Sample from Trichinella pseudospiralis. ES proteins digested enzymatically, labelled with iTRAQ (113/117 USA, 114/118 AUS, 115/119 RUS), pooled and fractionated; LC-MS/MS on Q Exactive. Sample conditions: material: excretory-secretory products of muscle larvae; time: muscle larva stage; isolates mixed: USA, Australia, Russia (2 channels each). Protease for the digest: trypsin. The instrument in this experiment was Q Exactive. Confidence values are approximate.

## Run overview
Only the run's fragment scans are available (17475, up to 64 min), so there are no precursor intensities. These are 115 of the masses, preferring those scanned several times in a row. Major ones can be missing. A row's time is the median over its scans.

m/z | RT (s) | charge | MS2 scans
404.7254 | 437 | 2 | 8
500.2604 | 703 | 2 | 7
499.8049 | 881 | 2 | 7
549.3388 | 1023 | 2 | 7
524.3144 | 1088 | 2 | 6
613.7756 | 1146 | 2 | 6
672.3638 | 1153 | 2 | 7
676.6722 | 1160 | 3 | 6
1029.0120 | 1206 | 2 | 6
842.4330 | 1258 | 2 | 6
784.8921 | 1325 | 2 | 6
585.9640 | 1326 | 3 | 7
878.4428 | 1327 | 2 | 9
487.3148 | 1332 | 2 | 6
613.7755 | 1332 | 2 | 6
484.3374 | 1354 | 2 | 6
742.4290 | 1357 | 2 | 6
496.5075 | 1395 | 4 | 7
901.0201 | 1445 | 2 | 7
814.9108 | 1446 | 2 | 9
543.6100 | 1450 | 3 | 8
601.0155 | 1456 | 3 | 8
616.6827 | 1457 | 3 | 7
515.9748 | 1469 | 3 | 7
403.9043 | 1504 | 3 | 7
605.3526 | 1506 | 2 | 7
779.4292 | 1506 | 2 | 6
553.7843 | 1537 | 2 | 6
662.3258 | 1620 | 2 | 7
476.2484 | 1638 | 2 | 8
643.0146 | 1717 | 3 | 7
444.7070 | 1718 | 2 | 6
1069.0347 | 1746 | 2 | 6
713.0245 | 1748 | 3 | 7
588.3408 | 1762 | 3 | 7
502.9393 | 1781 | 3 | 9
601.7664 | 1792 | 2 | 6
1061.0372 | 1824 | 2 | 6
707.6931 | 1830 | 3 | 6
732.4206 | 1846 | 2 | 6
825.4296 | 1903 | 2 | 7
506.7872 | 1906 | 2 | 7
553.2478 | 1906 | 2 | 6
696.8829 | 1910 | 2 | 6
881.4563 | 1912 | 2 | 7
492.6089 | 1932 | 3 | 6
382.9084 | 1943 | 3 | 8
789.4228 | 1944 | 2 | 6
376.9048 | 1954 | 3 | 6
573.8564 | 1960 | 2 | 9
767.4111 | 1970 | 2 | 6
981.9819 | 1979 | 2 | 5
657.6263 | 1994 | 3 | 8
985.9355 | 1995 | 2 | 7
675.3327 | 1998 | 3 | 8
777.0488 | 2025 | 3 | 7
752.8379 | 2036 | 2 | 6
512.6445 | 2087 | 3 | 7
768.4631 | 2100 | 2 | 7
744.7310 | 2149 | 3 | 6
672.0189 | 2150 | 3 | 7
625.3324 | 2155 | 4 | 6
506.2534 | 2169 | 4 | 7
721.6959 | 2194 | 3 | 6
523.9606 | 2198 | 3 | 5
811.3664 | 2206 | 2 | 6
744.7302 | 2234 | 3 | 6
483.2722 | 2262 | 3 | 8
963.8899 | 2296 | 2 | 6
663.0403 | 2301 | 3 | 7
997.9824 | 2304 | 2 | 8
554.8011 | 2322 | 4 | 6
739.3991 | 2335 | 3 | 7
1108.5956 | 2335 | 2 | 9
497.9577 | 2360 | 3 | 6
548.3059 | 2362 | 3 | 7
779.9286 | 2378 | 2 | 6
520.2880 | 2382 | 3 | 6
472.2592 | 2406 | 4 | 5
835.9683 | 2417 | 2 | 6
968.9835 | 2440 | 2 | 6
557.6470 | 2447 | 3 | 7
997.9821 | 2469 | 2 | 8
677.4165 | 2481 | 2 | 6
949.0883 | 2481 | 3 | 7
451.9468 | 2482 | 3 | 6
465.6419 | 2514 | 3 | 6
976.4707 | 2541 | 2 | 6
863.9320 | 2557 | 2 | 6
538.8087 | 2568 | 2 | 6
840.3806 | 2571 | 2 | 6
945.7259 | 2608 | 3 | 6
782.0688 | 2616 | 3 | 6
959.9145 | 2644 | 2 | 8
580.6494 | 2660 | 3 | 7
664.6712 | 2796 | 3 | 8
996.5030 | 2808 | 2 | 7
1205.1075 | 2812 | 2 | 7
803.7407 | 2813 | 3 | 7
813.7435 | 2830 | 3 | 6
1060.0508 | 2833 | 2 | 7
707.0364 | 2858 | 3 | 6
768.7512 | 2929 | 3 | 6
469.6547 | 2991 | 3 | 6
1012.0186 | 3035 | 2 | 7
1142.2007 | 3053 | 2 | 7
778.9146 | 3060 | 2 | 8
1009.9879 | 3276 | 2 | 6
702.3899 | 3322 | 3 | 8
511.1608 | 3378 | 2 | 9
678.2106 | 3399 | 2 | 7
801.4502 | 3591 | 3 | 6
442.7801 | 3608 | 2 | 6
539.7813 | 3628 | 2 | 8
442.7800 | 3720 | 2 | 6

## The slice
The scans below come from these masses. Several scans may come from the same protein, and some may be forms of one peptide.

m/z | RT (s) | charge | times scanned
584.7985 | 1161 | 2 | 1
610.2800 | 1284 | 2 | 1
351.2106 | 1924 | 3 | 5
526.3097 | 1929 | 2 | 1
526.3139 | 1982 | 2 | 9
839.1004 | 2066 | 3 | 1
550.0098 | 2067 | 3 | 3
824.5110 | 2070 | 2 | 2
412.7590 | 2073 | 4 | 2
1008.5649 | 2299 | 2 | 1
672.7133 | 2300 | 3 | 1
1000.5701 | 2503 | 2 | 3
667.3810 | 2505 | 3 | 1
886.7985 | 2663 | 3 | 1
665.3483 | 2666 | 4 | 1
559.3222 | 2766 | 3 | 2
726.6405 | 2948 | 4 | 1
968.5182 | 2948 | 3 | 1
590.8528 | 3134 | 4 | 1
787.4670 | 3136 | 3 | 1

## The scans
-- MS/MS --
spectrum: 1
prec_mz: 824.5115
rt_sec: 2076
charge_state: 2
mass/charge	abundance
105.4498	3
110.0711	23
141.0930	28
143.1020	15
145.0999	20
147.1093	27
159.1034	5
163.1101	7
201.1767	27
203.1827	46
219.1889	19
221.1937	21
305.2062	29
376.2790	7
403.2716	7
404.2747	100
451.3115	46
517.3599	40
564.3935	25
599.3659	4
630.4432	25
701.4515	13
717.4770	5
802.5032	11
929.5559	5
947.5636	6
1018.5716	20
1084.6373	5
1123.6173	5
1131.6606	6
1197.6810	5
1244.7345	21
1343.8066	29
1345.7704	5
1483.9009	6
Possible identities: {"[iTRAQ8plex]-VLISETHLK[iTRAQ8plex]": "99%"}
Assigned peaks:
404.2747,b1
451.3115,y1
517.3599,b2
630.4432,b3
564.3935,y2
110.0711,imm H
1244.7345,y8
1018.5716,y6
701.4515,y3
802.5032,y4
376.2790,a1
1131.6606,y7
947.5636,b6
717.4770,b4
929.5559,b6-H2O
1197.6810,b8
1084.6373,b7
599.3659,b8²⁺

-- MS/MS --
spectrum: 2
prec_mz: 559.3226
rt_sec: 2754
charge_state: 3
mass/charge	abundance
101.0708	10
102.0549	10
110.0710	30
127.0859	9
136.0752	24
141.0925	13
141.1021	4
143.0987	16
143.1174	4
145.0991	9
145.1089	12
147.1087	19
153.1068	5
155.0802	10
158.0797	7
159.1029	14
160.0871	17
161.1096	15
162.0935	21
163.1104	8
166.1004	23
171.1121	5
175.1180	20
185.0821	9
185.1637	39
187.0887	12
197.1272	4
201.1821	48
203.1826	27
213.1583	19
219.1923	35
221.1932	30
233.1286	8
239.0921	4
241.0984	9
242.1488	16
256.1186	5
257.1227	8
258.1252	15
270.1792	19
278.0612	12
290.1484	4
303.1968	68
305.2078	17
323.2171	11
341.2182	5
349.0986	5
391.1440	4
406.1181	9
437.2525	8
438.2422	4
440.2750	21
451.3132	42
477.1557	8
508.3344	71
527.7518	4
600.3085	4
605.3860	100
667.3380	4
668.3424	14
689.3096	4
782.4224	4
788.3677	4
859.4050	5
Possible identities: {"VLGIAC[Methylthio]QGAIVPGK[iTRAQ8plex]": "99%"}
Assigned peaks:
605.3860,y3
508.3344,y2
303.1968,y3²⁺
451.3132,y1
185.1637,a2
270.1792,b3
213.1583,b2
305.2078,tag ion
242.1488,int. GIA
101.0708,imm Q
406.1181,int. AC[Methylthio]QG
257.1227,int. QGA
349.0986,int. AC[Methylthio]Q
859.4050,b9
788.3677,b8
391.1440,int. GIAC[Methylthio]

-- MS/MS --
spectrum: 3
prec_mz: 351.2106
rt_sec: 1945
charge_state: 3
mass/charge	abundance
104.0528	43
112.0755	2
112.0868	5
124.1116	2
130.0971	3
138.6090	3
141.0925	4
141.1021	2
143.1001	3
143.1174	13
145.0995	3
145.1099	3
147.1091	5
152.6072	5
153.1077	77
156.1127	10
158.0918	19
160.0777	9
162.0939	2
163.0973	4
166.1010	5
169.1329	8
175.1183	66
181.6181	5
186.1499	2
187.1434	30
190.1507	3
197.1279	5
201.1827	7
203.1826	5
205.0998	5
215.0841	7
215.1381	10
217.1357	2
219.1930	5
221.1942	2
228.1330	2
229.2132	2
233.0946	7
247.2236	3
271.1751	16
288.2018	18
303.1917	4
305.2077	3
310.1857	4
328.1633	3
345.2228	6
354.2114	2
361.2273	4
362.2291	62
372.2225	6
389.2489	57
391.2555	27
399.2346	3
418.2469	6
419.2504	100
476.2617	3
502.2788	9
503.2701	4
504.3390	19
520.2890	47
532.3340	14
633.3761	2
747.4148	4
Possible identities: {"[iTRAQ8plex]-GGLMTLR": "99%"}
Assigned peaks:
419.2504,b2
175.1183,y1
362.2291,b1
389.2489,y3
520.2890,y4
104.0528,imm M
187.1434,int. TL-CO
391.2555,a2
504.3390,a3
158.0918,y1-NH3
288.2018,y2
271.1751,y2-NH3
532.3340,b3
215.1381,int. TL
502.2788,y4-H2O
215.0841,int. MT-H2O
233.0946,int. MT
372.2225,y3-NH3
205.0998,int. MT-CO
112.0868,imm R-NH3
197.1279,int. TL-H2O
503.2701,y4-NH3
633.3761,y5

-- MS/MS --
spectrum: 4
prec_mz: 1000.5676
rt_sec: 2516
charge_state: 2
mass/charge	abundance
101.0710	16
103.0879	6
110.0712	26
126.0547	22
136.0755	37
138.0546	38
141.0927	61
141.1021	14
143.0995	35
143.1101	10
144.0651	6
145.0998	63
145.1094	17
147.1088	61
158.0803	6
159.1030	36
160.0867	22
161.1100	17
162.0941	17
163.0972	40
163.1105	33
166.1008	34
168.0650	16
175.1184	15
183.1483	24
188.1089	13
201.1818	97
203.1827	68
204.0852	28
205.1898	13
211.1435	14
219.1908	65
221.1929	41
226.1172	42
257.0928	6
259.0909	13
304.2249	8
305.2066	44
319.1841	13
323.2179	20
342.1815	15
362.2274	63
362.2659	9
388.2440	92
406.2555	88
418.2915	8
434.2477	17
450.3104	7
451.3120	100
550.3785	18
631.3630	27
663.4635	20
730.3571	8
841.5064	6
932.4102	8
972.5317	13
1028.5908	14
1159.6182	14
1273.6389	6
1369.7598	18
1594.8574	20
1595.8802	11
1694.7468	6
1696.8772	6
Possible identities: {"[iTRAQ8plex]-TPQPIMYSDLVK[iTRAQ8plex]": "99%"}
Assigned peaks:
451.3120,y1
406.2555,b1
305.2066,tag ion
136.0755,imm Y
631.3630,b3
663.4635,y3
1594.8574,y11
550.3785,y2
1369.7598,y9
101.0710,imm Q
342.1815,int. PIM
1159.6182,y7
1028.5908,y6
972.5317,b6
841.5064,b5

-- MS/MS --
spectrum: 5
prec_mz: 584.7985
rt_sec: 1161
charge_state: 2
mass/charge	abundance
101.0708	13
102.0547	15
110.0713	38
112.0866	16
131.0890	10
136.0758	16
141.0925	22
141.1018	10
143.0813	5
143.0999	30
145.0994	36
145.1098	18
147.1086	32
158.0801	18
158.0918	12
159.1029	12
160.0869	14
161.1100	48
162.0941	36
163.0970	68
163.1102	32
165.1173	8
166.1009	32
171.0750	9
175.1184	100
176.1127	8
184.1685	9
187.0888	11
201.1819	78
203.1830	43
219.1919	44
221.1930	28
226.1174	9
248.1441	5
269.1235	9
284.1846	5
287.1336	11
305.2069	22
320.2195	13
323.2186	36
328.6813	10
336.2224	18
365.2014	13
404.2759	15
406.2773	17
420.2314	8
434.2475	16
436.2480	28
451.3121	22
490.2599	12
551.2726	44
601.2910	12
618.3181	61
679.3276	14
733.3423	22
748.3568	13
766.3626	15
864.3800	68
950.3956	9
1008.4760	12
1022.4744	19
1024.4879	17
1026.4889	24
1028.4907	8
Possible identities: {"[iTRAQ8plex]-MDQSVER": "98%"}
Assigned peaks:
175.1184,y1
618.3181,y5
551.2726,b2
436.2480,b1
733.3423,y6
112.0866,imm R-NH3
766.3626,b4
102.0547,imm E
679.3276,b3
748.3568,b4-H2O
101.0708,imm Q
601.2910,y5-NH3
490.2599,y4
158.0918,y1-NH3
287.1336,y2-NH3

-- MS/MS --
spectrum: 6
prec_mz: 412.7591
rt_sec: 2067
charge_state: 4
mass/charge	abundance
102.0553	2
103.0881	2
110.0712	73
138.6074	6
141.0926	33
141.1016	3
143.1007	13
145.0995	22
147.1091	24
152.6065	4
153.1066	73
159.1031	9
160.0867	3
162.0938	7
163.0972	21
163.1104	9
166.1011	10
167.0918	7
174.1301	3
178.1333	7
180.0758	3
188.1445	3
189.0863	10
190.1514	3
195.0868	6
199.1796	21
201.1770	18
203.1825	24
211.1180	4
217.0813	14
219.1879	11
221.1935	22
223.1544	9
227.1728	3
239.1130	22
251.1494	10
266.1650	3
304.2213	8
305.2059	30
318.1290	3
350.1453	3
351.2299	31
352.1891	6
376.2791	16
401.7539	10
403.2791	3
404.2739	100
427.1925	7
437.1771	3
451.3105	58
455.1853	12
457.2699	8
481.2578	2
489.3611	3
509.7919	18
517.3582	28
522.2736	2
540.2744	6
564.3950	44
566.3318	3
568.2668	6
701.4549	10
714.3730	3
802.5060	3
The same neutral mass as scan 1, in a different charge state and at about the same time. Shared peaks include that scan's b1, b2, y1, y2, y3 and y4.
Possible identities: {"[iTRAQ8plex]-VLISETHLK[iTRAQ8plex]": "99%"}
Assigned peaks:
404.2739,b1
110.0712,imm H
451.3105,y1
564.3950,y2
351.2299,y3²⁺
517.3582,b2
239.1130,int. TH
199.1796,int. LI-CO
509.7919,y6²⁺
376.2791,a1
217.0813,int. SE
455.1853,int. SETH
189.0863,int. SE-CO
401.7539,y4²⁺
701.4549,y3
251.1494,int. HL
223.1544,int. HL-CO
457.2699,y5-H2O²⁺
211.1180,int. TH-CO
489.3611,a2
566.3318,y7²⁺
227.1728,int. LI
802.5060,y4
102.0553,imm E

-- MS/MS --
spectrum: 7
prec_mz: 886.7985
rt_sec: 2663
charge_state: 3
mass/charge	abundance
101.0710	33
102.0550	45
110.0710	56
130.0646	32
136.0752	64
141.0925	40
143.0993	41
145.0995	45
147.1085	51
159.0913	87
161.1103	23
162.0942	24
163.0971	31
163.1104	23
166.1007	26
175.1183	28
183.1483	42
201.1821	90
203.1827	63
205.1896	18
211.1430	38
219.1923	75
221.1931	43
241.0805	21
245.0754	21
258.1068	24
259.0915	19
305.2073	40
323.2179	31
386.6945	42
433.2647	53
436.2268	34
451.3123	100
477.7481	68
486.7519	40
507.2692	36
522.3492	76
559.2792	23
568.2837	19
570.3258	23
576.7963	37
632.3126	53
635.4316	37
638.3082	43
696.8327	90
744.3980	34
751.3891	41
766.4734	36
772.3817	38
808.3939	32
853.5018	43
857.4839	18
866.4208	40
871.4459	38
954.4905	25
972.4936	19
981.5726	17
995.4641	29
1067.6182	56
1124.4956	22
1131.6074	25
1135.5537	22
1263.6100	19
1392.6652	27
Possible identities: {"[iTRAQ8plex]-QHSDVTYQEWVQSMLAK[iTRAQ8plex]": "99%"}
Assigned peaks:
451.3123,y1
696.8327,b9²⁺
159.0913,imm W
522.3492,y2
477.7481,b6-H2O²⁺
136.0752,imm Y
110.0710,imm H
433.2647,b1
632.3126,b8²⁺
102.0550,imm E
853.5018,y5
386.6945,b4²⁺
305.2073,tag ion
486.7519,b6²⁺
772.3817,b4
871.4459,b5
635.4316,y3
766.4734,y4
436.2268,b5²⁺
101.0710,imm Q
1392.6652,b9
954.4905,b6-H2O
258.1068,int. QE
570.3258,b2
559.2792,b7-H2O²⁺
1135.5537,b7
972.4936,b6
568.2837,b7²⁺
1263.6100,b8
981.5726,y6

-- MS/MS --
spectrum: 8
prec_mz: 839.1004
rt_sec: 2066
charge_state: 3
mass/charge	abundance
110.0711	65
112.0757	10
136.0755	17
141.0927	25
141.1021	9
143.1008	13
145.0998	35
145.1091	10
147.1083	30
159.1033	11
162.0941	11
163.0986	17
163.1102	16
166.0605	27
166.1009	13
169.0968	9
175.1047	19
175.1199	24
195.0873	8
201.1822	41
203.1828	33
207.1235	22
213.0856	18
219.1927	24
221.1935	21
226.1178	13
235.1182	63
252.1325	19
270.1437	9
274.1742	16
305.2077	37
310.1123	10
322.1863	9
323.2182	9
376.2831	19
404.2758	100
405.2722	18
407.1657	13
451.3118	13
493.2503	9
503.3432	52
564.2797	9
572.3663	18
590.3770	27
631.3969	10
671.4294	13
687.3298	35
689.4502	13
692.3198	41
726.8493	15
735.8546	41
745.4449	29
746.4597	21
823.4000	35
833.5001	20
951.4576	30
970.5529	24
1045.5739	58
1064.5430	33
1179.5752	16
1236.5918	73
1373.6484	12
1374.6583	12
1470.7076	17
Possible identities: {"[iTRAQ8plex]-VVSVGSPDPHGDLQSSAQQFR": "99%"}
Assigned peaks:
404.2758,b1
1236.5918,y11
110.0711,imm H
235.1182,int. PH
1045.5739,b8
503.3432,b2
735.8546,y13²⁺
823.4000,y7
687.3298,y12²⁺
1064.5430,y9
951.4576,y8
590.3770,b3
175.1199,y1
207.1235,int. PH-CO
746.4597,b5
833.5001,b6
376.2831,a1
572.3663,b3-H2O
213.0856,int. PD
1470.7076,y13
1179.5752,y10
726.8493,y13-H2O²⁺
407.1657,int. DPHG
689.4502,b4
671.4294,b4-H2O
1374.6583,y12+i
1373.6484,y12
310.1123,int. HGD
322.1863,y2
195.0873,int. HG

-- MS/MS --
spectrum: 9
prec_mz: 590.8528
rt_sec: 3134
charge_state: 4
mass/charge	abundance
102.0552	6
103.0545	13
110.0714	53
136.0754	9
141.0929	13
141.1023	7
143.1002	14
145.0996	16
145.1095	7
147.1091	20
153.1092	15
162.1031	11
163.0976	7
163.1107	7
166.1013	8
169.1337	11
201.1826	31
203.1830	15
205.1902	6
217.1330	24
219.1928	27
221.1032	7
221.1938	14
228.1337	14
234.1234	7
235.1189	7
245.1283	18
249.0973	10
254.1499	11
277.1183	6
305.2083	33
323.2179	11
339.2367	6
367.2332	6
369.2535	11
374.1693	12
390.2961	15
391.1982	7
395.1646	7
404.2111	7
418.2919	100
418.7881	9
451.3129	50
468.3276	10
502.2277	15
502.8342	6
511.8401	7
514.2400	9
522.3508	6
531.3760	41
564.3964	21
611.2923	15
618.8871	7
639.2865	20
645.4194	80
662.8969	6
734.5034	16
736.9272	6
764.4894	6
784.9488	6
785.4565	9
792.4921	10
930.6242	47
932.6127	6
Possible identities: {"[iTRAQ8plex]-ILNFPFEQHPVGILK[iTRAQ8plex]": "99%"}
Assigned peaks:
418.2919,b1
645.4194,b3
110.0714,imm H
451.3129,y1
930.6242,y6
531.3760,b2
305.2083,tag ion
217.1330,int. FP-CO
564.3964,y2
639.2865,int. PFEQH
245.1283,int. FP
734.5034,y4
502.2277,int. PFEQ
390.2961,a1
228.1337,int. LN
374.1693,int. PFE
254.1499,int. PVG
792.4921,b4
785.4565,y11²⁺+i
235.1189,int. HP
395.1646,int. EQH
784.9488,y11²⁺
277.1183,int. FE
367.2332,int. PVGI
102.0552,imm E
764.4894,a4
662.8969,y9²⁺

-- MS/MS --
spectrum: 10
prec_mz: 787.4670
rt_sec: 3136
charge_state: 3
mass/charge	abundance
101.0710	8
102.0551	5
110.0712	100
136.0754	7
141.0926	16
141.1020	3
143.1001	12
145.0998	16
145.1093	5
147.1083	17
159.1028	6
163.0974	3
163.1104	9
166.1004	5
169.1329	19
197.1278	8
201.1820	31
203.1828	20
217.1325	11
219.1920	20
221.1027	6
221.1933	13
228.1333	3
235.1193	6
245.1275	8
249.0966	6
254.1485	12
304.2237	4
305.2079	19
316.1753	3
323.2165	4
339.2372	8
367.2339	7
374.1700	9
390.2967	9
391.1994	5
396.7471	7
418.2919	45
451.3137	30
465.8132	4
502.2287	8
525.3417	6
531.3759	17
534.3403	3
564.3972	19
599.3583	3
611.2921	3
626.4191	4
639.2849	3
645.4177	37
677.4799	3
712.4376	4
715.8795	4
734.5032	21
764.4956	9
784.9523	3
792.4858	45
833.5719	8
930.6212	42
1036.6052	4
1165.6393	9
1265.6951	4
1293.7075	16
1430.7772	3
Same neutral mass as scan 9, at another charge and at about the same time. Shared peaks include that scan's b2, b3, b4, y1, y2, y4, y6 and y11²⁺.
Possible identities: {"[iTRAQ8plex]-ILNFPFEQHPVGILK[iTRAQ8plex]": "99%"}
Assigned peaks:
110.0712,imm H
418.2919,b1
792.4858,b4
930.6212,y6
645.4177,b3
451.3137,y1
734.5032,y4
305.2079,tag ion
169.1329,int. PV-CO
564.3972,y2
531.3759,b2
1293.7075,b8
254.1485,int. PVG
217.1325,int. FP-CO
374.1700,int. PFE
1165.6393,b7
764.4956,a4
390.2967,a1
833.5719,y5
502.2287,int. PFEQ
245.1275,int. FP
197.1278,int. PV
101.0710,imm Q
102.0551,imm E
715.8795,b9²⁺
465.8132,y6²⁺
1036.6052,b6
784.9523,y11²⁺
639.2849,int. PFEQH
228.1333,int. LN
677.4799,y3
534.3403,y7²⁺

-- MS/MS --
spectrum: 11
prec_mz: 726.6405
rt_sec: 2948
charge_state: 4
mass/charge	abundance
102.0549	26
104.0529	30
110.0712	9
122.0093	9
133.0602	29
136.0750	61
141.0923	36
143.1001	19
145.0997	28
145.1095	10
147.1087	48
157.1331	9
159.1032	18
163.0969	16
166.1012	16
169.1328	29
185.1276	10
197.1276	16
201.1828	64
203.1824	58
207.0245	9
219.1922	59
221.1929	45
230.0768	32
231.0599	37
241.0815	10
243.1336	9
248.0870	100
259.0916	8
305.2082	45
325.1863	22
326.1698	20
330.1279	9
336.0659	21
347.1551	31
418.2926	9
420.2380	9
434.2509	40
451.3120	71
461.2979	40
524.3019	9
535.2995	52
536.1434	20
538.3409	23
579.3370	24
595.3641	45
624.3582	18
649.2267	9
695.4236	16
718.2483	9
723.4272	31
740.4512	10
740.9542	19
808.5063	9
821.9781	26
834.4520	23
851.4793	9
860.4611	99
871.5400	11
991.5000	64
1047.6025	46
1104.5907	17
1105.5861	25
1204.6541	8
Possible identities: {"C[Methylthio]GEEALESLALVYK[iTRAQ8plex]PVQQGSK[iTRAQ8plex]": "99%"}
Assigned peaks:
451.3120,y1
136.0750,imm Y
1047.6025,y7
595.3641,y3
305.2082,tag ion
723.4272,y4
102.0549,imm E
821.9781,y9²⁺
538.3409,y2
834.4520,y5-NH3
325.1863,int. PVQ
336.0659,b3
536.1434,b5
740.4512,y8²⁺
330.1279,int. EEA
524.3019,y7²⁺
851.4793,y5
122.0093,a1
649.2267,b6
207.0245,b2

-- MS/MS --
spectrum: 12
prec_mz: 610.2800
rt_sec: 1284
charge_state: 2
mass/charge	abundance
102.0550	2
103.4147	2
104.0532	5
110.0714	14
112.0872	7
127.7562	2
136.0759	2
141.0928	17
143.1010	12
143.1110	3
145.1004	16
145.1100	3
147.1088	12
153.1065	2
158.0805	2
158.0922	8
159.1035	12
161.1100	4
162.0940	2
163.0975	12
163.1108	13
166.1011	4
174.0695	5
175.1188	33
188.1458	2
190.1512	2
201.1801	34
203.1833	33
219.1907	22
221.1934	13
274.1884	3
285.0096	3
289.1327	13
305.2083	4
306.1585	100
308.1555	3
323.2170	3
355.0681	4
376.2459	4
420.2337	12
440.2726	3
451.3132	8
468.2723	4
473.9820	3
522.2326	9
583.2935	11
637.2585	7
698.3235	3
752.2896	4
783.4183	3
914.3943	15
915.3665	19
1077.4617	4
Possible identities: {"[iTRAQ8plex]-YDDTDMR": "60%", "anything else": "40%"}
Assigned peaks:
306.1585,y2
175.1188,y1
914.3943,b5
289.1327,y2-NH3
583.2935,b2
522.2326,y4
158.0922,y1-NH3
637.2585,y5
112.0872,imm R-NH3
104.0532,imm M
752.2896,y6
468.2723,b1
698.3235,b3
440.2726,a1
136.0759,imm Y

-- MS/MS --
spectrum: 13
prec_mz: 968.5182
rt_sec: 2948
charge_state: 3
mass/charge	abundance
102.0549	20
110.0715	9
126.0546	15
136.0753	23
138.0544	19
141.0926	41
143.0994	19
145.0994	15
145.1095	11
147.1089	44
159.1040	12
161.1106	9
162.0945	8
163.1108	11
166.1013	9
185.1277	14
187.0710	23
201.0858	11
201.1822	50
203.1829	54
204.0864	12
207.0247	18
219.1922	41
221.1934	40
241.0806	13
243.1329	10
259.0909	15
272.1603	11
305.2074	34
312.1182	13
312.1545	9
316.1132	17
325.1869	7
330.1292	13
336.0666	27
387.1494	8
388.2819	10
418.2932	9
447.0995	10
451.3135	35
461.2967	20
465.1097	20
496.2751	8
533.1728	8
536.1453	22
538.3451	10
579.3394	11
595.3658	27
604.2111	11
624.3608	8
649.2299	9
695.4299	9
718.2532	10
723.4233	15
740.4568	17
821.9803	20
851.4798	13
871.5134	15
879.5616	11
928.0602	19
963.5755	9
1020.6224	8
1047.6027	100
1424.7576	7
Same neutral mass as scan 11, at another charge and at about the same time. Shared peaks include that scan's y1, y2, y3, y4, y5, y7, y8²⁺ and y9²⁺.
Possible identities: {"C[Methylthio]GEEALESLALVYK[iTRAQ8plex]PVQQGSK[iTRAQ8plex]": "99%"}
Assigned peaks:
1047.6027,y7
451.3135,y1
305.2074,tag ion
336.0666,b3
595.3658,y3
136.0753,imm Y
536.1453,b5
465.1097,b4
102.0549,imm E
821.9803,y9²⁺
928.0602,y11²⁺
207.0247,b2
316.1132,int. GEE
740.4568,y8²⁺
871.5134,y10²⁺
723.4233,y4
330.1292,int. EEA
851.4798,y5
312.1182,int. EEA-H2O
272.1603,int. SLA
447.0995,b4-H2O
538.3451,y2
649.2299,b6
963.5755,y12²⁺
695.4299,int. VYK[iTRAQ8plex]
387.1494,int. GEEA
325.1869,int. PVQ

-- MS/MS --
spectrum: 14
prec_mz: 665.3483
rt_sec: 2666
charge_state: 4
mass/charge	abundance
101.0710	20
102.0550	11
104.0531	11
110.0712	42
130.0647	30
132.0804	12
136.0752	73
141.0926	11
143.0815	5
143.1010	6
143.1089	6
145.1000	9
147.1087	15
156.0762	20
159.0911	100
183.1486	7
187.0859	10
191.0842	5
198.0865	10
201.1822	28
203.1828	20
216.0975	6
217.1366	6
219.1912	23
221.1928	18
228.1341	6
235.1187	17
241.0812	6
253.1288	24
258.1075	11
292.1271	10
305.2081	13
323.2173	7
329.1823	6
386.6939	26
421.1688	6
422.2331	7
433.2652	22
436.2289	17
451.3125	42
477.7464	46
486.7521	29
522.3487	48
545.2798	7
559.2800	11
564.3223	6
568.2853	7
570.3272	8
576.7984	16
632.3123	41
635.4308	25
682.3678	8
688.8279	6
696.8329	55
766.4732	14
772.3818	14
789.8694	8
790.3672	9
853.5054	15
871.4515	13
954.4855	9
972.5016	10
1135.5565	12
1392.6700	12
The same neutral mass as scan 7, in a different charge state and at about the same time. Shared peaks include that scan's b8²⁺, b9, b9²⁺, y1, y2, y3, y4 and y5.
Possible identities: {"[iTRAQ8plex]-QHSDVTYQEWVQSMLAK[iTRAQ8plex]": "99%"}
Assigned peaks:
159.0911,imm W
136.0752,imm Y
696.8329,b9²⁺
522.3487,y2
477.7464,b6-H2O²⁺
451.3125,y1
110.0712,imm H
632.3123,b8²⁺
486.7521,b6²⁺
386.6939,b4²⁺
635.4308,y3
433.2652,b1
101.0710,imm Q
436.2289,b5²⁺
853.5054,y5
772.3818,b4
766.4732,y4
871.4515,b5
305.2081,tag ion
1392.6700,b9
1135.5565,b7
559.2800,b7-H2O²⁺
102.0550,imm E
104.0531,imm M
258.1075,int. QE
292.1271,int. YQ
198.0865,int. QS-H2O
972.5016,b6
954.4855,b6-H2O
790.3672,b10²⁺+i
789.8694,b10²⁺
570.3272,b2
568.2853,b7²⁺
329.1823,b3²⁺
228.1341,int. VQ
216.0975,int. QS
421.1688,int. YQE

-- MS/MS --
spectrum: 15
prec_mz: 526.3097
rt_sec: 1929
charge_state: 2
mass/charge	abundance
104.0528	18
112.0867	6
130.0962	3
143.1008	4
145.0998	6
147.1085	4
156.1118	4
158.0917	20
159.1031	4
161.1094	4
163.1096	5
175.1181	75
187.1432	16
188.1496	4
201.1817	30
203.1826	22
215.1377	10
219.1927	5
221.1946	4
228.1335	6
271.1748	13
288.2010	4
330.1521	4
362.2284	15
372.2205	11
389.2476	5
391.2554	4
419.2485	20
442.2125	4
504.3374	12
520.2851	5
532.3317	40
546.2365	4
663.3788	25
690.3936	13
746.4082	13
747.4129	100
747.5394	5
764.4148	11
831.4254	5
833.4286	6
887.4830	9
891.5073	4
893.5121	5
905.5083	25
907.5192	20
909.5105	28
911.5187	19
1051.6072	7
Same neutral mass as scan 3, at another charge and at about the same time. Shared peaks include that scan's b1, b2, b3, y1, y2, y3 and y4.
Possible identities: {"[iTRAQ8plex]-GGLMTLR": "90%"}
Assigned peaks:
175.1181,y1
532.3317,b3
663.3788,b4
419.2485,b2
158.0917,y1-NH3
104.0528,imm M
187.1432,int. TL-CO
362.2284,b1
746.4082,b5-H2O
690.3936,y6
271.1748,y2-NH3
504.3374,a3
372.2205,y3-NH3
764.4148,b5
215.1377,int. TL
1051.6072,prec
112.0867,imm R-NH3
389.2476,y3
520.2851,y4
288.2010,y2
391.2554,a2

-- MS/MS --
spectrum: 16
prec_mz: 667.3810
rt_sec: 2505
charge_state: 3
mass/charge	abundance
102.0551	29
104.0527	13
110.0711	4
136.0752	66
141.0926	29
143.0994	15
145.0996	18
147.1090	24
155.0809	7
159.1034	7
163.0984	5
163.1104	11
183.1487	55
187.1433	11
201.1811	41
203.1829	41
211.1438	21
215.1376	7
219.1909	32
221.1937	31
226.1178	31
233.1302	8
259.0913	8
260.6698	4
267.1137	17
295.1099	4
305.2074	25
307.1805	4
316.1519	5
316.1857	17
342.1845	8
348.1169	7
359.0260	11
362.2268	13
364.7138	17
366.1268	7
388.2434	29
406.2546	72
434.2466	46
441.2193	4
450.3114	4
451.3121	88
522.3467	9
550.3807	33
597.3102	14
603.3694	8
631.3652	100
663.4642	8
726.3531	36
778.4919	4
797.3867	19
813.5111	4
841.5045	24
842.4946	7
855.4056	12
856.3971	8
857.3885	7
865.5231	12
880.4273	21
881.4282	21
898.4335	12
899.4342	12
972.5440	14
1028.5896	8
Same neutral mass as scan 4, in a different charge state and at about the same time. The peaks in common include scan 4's b1, b3, b5, b6, y1, y2, y3 and y6.
Possible identities: {"[iTRAQ8plex]-TPQPIMYSDLVK[iTRAQ8plex]": "99%"}
Assigned peaks:
631.3652,b3
451.3121,y1
406.2546,b1
136.0752,imm Y
550.3807,y2
305.2074,tag ion
841.5045,b5
972.5440,b6
104.0527,imm M
865.5231,y5
342.1845,int. PIM
603.3694,a3
663.4642,y3
1028.5896,y6
348.1169,int. YSD-H2O
366.1268,int. YSD
778.4919,y4
813.5111,a5

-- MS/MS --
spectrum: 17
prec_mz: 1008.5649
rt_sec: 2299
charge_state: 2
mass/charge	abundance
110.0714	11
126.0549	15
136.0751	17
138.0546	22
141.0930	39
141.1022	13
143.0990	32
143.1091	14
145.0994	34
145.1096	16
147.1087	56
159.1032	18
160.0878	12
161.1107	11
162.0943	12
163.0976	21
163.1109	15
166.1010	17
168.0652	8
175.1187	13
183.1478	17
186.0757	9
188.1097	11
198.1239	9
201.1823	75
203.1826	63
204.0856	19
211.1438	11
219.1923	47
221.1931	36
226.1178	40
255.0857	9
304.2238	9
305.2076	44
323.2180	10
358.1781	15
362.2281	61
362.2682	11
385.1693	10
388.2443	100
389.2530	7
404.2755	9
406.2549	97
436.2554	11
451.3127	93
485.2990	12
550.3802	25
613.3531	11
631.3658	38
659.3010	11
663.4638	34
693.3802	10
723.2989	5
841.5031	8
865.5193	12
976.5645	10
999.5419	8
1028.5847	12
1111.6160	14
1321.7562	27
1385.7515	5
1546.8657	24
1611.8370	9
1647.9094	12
Relative to scan 16, this peptide measures about 15.99 Da heavier. Recurring here: scan 16's b1, b3, b5, y1, y2, y3, y5 and y6.
Possible identities: {"[iTRAQ8plex]-TPQPIM[Oxidation]YSDLVK[iTRAQ8plex]": "99%"}
Assigned peaks:
406.2549,b1
451.3127,y1
305.2076,tag ion
631.3658,b3
663.4638,y3
1321.7562,y9-CH4SO
550.3802,y2
1546.8657,y11-CH4SO
136.0751,imm Y
358.1781,int. PIM[Oxidation]
1111.6160,y7-CH4SO
1028.5847,y6
865.5193,y5
485.2990,b2-H2O
613.3531,b3-H2O
976.5645,prec-CH4SO²⁺
693.3802,y9²⁺
999.5419,prec-H2O²⁺
841.5031,b5
723.2989,int. PIM[Oxidation]YSD
1385.7515,y9

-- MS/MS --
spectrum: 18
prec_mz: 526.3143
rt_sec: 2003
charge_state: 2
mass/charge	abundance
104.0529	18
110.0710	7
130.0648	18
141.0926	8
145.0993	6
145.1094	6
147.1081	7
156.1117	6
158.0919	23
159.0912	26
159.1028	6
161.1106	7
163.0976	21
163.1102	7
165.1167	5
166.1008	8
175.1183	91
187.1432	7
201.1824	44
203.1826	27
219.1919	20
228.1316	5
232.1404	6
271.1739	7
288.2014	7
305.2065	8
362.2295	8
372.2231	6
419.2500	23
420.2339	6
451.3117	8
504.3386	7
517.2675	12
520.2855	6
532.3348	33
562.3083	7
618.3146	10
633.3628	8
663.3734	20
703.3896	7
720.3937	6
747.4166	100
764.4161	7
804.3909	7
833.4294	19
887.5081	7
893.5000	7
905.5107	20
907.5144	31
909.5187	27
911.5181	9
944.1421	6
Same neutral mass as scan 3, at another charge. Recurring here: scan 3's b1, b2, b3, y1, y2, y4 and y5.
Possible identities: {"[iTRAQ8plex]-GGLMTLR": "99%"}
Assigned peaks:
175.1183,y1
532.3348,b3
158.0919,y1-NH3
419.2500,b2
663.3734,b4
104.0529,imm M
305.2065,tag ion
633.3628,y5
362.2295,b1
764.4161,b5
504.3386,a3
288.2014,y2
271.1739,y2-NH3
520.2855,y4
372.2231,y3-NH3

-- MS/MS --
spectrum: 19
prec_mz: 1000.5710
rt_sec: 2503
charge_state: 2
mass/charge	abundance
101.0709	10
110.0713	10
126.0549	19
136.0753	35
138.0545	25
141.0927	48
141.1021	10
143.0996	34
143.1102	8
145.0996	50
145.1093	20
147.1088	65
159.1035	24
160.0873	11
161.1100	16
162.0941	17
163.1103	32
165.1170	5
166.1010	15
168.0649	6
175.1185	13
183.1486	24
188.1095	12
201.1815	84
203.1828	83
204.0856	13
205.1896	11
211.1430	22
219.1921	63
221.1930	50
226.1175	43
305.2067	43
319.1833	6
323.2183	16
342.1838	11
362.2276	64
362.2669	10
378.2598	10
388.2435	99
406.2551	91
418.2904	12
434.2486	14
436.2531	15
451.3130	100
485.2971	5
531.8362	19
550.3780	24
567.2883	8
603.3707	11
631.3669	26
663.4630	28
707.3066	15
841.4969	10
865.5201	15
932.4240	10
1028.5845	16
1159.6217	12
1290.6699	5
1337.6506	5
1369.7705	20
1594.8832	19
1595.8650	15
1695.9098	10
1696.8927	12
Same neutral mass as scan 16, at another charge and at about the same time. Recurring here: that scan's b1, b3, b5, y1, y2, y3, y5 and y6.
Possible identities: {"[iTRAQ8plex]-TPQPIMYSDLVK[iTRAQ8plex]": "99%"}
Assigned peaks:
451.3130,y1
406.2551,b1
305.2067,tag ion
136.0753,imm Y
663.4630,y3
631.3669,b3
550.3780,y2
1369.7705,y9
1594.8832,y11
1028.5845,y6
436.2531,int. PQPI
865.5201,y5
1159.6217,y7
603.3707,a3
342.1838,int. PIM
378.2598,a1
841.4969,b5
101.0709,imm Q
567.2883,int. PQPIM
485.2971,b2-H2O
1337.6506,b9

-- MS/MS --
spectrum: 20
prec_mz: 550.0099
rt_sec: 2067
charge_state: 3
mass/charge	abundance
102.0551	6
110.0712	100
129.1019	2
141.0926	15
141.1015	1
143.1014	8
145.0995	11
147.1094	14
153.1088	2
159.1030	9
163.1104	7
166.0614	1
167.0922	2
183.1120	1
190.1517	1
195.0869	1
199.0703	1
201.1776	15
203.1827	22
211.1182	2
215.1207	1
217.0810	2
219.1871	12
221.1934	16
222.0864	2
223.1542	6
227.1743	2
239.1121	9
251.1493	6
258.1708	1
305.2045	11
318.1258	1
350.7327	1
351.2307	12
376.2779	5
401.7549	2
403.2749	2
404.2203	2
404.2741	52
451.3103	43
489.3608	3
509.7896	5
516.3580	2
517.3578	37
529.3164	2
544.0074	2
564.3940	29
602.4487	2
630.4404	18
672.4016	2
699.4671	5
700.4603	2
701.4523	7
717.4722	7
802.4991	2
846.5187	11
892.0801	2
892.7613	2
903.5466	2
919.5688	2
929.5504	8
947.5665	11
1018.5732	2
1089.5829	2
The same neutral mass as scan 1, at another charge and at about the same time. The peaks in common include scan 1's b3, b4, b6, y1, y2, y3, y4 and y6.
Possible identities: {"[iTRAQ8plex]-VLISETHLK[iTRAQ8plex]": "99%"}
Assigned peaks:
110.0712,imm H
404.2741,b1
451.3103,y1
517.3578,b2
564.3940,y2
630.4404,b3
351.2307,y3²⁺
947.5665,b6
846.5187,b5
239.1121,int. TH
929.5504,b6-H2O
717.4722,b4
701.4523,y3
102.0551,imm E
251.1493,int. HL
223.1542,int. HL-CO
509.7896,y6²⁺
699.4671,b4-H2O
376.2779,a1
489.3608,a2
602.4487,a3
211.1182,int. TH-CO
802.4991,y4
217.0810,int. SE
544.0074,prec-H2O³⁺
1018.5732,y6
401.7549,y4²⁺
227.1743,int. LI
919.5688,a6
318.1258,int. SET
199.0703,int. SE-H2O

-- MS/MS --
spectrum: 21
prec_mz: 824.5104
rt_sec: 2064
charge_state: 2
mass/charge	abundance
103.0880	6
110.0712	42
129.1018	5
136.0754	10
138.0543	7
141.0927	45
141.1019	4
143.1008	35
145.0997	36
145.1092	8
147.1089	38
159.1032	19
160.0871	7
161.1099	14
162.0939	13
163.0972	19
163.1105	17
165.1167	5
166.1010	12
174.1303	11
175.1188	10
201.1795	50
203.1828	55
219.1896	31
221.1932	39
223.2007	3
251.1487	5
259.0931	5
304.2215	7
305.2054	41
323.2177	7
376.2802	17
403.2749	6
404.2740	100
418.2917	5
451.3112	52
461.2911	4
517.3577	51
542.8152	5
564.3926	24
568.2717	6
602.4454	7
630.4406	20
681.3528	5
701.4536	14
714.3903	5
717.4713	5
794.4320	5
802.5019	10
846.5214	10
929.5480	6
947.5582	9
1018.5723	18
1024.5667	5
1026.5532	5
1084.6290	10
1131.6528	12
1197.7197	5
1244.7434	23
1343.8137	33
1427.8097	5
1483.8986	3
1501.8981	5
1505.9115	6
Same neutral mass as scan 6, in a different charge state and at about the same time. Shared peaks include scan 6's b1, b2, y1, y2, y3 and y4.
Possible identities: {"[iTRAQ8plex]-VLISETHLK[iTRAQ8plex]": "99%"}
Assigned peaks:
404.2740,b1
451.3112,y1
517.3577,b2
110.0712,imm H
564.3926,y2
1244.7434,y8
630.4406,b3
1018.5723,y6
376.2802,a1
701.4536,y3
1131.6528,y7
1084.6290,b7
802.5019,y4
846.5214,b5
947.5582,b6
602.4454,a3
929.5480,b6-H2O
542.8152,b7²⁺
717.4713,b4
1197.7197,b8

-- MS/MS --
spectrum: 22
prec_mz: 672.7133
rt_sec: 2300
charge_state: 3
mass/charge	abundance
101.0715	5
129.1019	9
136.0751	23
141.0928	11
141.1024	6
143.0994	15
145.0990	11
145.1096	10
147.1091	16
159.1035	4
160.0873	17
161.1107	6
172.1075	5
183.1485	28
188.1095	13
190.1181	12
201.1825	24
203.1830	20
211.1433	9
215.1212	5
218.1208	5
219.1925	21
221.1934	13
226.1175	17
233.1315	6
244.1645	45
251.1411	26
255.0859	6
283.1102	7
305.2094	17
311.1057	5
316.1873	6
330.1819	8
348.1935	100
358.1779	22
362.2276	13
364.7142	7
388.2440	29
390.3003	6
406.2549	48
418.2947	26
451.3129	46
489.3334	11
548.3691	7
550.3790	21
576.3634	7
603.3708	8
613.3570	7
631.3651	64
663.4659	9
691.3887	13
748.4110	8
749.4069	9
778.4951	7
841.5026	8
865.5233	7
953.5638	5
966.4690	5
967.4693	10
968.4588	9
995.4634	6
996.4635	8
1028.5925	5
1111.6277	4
Same neutral mass as scan 17, in a different charge state and at about the same time. Recurring here: that scan's b1, b3, b5, y1, y2, y3, y5 and y6.
Possible identities: {"[iTRAQ8plex]-TPQPIM[Oxidation]YSDLVK[iTRAQ8plex]": "99%"}
Assigned peaks:
631.3651,b3
406.2549,b1
451.3129,y1
136.0751,imm Y
358.1779,int. PIM[Oxidation]
550.3790,y2
305.2094,tag ion
663.4659,y3
603.3708,a3
748.4110,y10-H2O²⁺
841.5026,b5
613.3570,b3-H2O
778.4951,y4
865.5233,y5
1028.5925,y6
101.0715,imm Q
1111.6277,y7-CH4SO

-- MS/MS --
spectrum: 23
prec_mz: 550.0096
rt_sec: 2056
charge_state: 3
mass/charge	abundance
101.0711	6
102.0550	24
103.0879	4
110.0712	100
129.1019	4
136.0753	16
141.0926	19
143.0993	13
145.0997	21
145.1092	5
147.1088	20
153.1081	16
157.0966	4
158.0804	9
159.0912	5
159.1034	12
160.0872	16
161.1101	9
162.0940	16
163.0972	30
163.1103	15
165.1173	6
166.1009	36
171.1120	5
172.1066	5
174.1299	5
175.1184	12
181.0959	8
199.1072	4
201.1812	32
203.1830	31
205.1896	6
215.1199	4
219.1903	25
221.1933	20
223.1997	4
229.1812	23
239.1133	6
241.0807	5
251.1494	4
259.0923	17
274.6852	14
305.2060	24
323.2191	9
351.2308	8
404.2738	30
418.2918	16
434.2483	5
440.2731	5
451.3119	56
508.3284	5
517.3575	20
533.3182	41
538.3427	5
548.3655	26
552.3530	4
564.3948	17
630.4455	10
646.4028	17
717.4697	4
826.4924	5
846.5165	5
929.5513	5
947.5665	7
The same neutral mass as scan 6, in a different charge state and at about the same time. Recurring here: scan 6's b1, b2, y1, y2 and y3²⁺.
Possible identities: {"[iTRAQ8plex]-VLISETHLK[iTRAQ8plex]": "99%"}
Assigned peaks:
110.0712,imm H
451.3119,y1
404.2738,b1
102.0550,imm E
305.2060,tag ion
517.3575,b2
564.3948,y2
630.4455,b3
351.2308,y3²⁺
947.5665,b6
929.5513,b6-H2O
846.5165,b5
717.4697,b4

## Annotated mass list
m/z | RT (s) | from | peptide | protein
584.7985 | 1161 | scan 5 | [iTRAQ8plex]-MDQSVER | NUDT9
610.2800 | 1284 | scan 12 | [iTRAQ8plex]-YDDTDMR (uncertain) | NUDT9, if the peptide is right
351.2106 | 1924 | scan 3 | [iTRAQ8plex]-GGLMTLR | NUDT9
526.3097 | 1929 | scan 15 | [iTRAQ8plex]-GGLMTLR | NUDT9
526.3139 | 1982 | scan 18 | [iTRAQ8plex]-GGLMTLR | NUDT9
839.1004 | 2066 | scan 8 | [iTRAQ8plex]-VVSVGSPDPHGDLQSSAQQFR | NUDT9
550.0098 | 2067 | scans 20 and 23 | [iTRAQ8plex]-VLISETHLK[iTRAQ8plex] | NUDT9
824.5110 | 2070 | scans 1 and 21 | [iTRAQ8plex]-VLISETHLK[iTRAQ8plex] | NUDT9
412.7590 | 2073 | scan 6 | [iTRAQ8plex]-VLISETHLK[iTRAQ8plex] | NUDT9
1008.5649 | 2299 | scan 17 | [iTRAQ8plex]-TPQPIM[Oxidation]YSDLVK[iTRAQ8plex] | NUDT9
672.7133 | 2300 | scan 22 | [iTRAQ8plex]-TPQPIM[Oxidation]YSDLVK[iTRAQ8plex] | NUDT9
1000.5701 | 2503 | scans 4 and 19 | [iTRAQ8plex]-TPQPIMYSDLVK[iTRAQ8plex] | NUDT9
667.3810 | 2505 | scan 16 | [iTRAQ8plex]-TPQPIMYSDLVK[iTRAQ8plex] | NUDT9
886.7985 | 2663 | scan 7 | [iTRAQ8plex]-QHSDVTYQEWVQSMLAK[iTRAQ8plex] | a variant or close relative of NUDT9
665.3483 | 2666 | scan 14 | [iTRAQ8plex]-QHSDVTYQEWVQSMLAK[iTRAQ8plex] | a variant or close relative of NUDT9
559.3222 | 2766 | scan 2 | VLGIAC[Methylthio]QGAIVPGK[iTRAQ8plex] | NUDT9
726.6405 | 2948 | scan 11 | C[Methylthio]GEEALESLALVYK[iTRAQ8plex]PVQQGSK[iTRAQ8plex] | NUDT9
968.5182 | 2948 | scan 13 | C[Methylthio]GEEALESLALVYK[iTRAQ8plex]PVQQGSK[iTRAQ8plex] | NUDT9
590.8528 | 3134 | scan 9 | [iTRAQ8plex]-ILNFPFEQHPVGILK[iTRAQ8plex] | NUDT9
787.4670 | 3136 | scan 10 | [iTRAQ8plex]-ILNFPFEQHPVGILK[iTRAQ8plex] | NUDT9

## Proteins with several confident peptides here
- Scans 1, 2, 3, 4, 5, 6, 7, 8, 9, 10, 11, 13, 14, 15, 16, 17, 18, 19, 20, 21, 22 and 23: 9 peptides of ADP-ribose pyrophosphatase, mitochondrial (NUDT9, A0A0V1FPS7) or of its close relatives. Scan 12 may belong here too.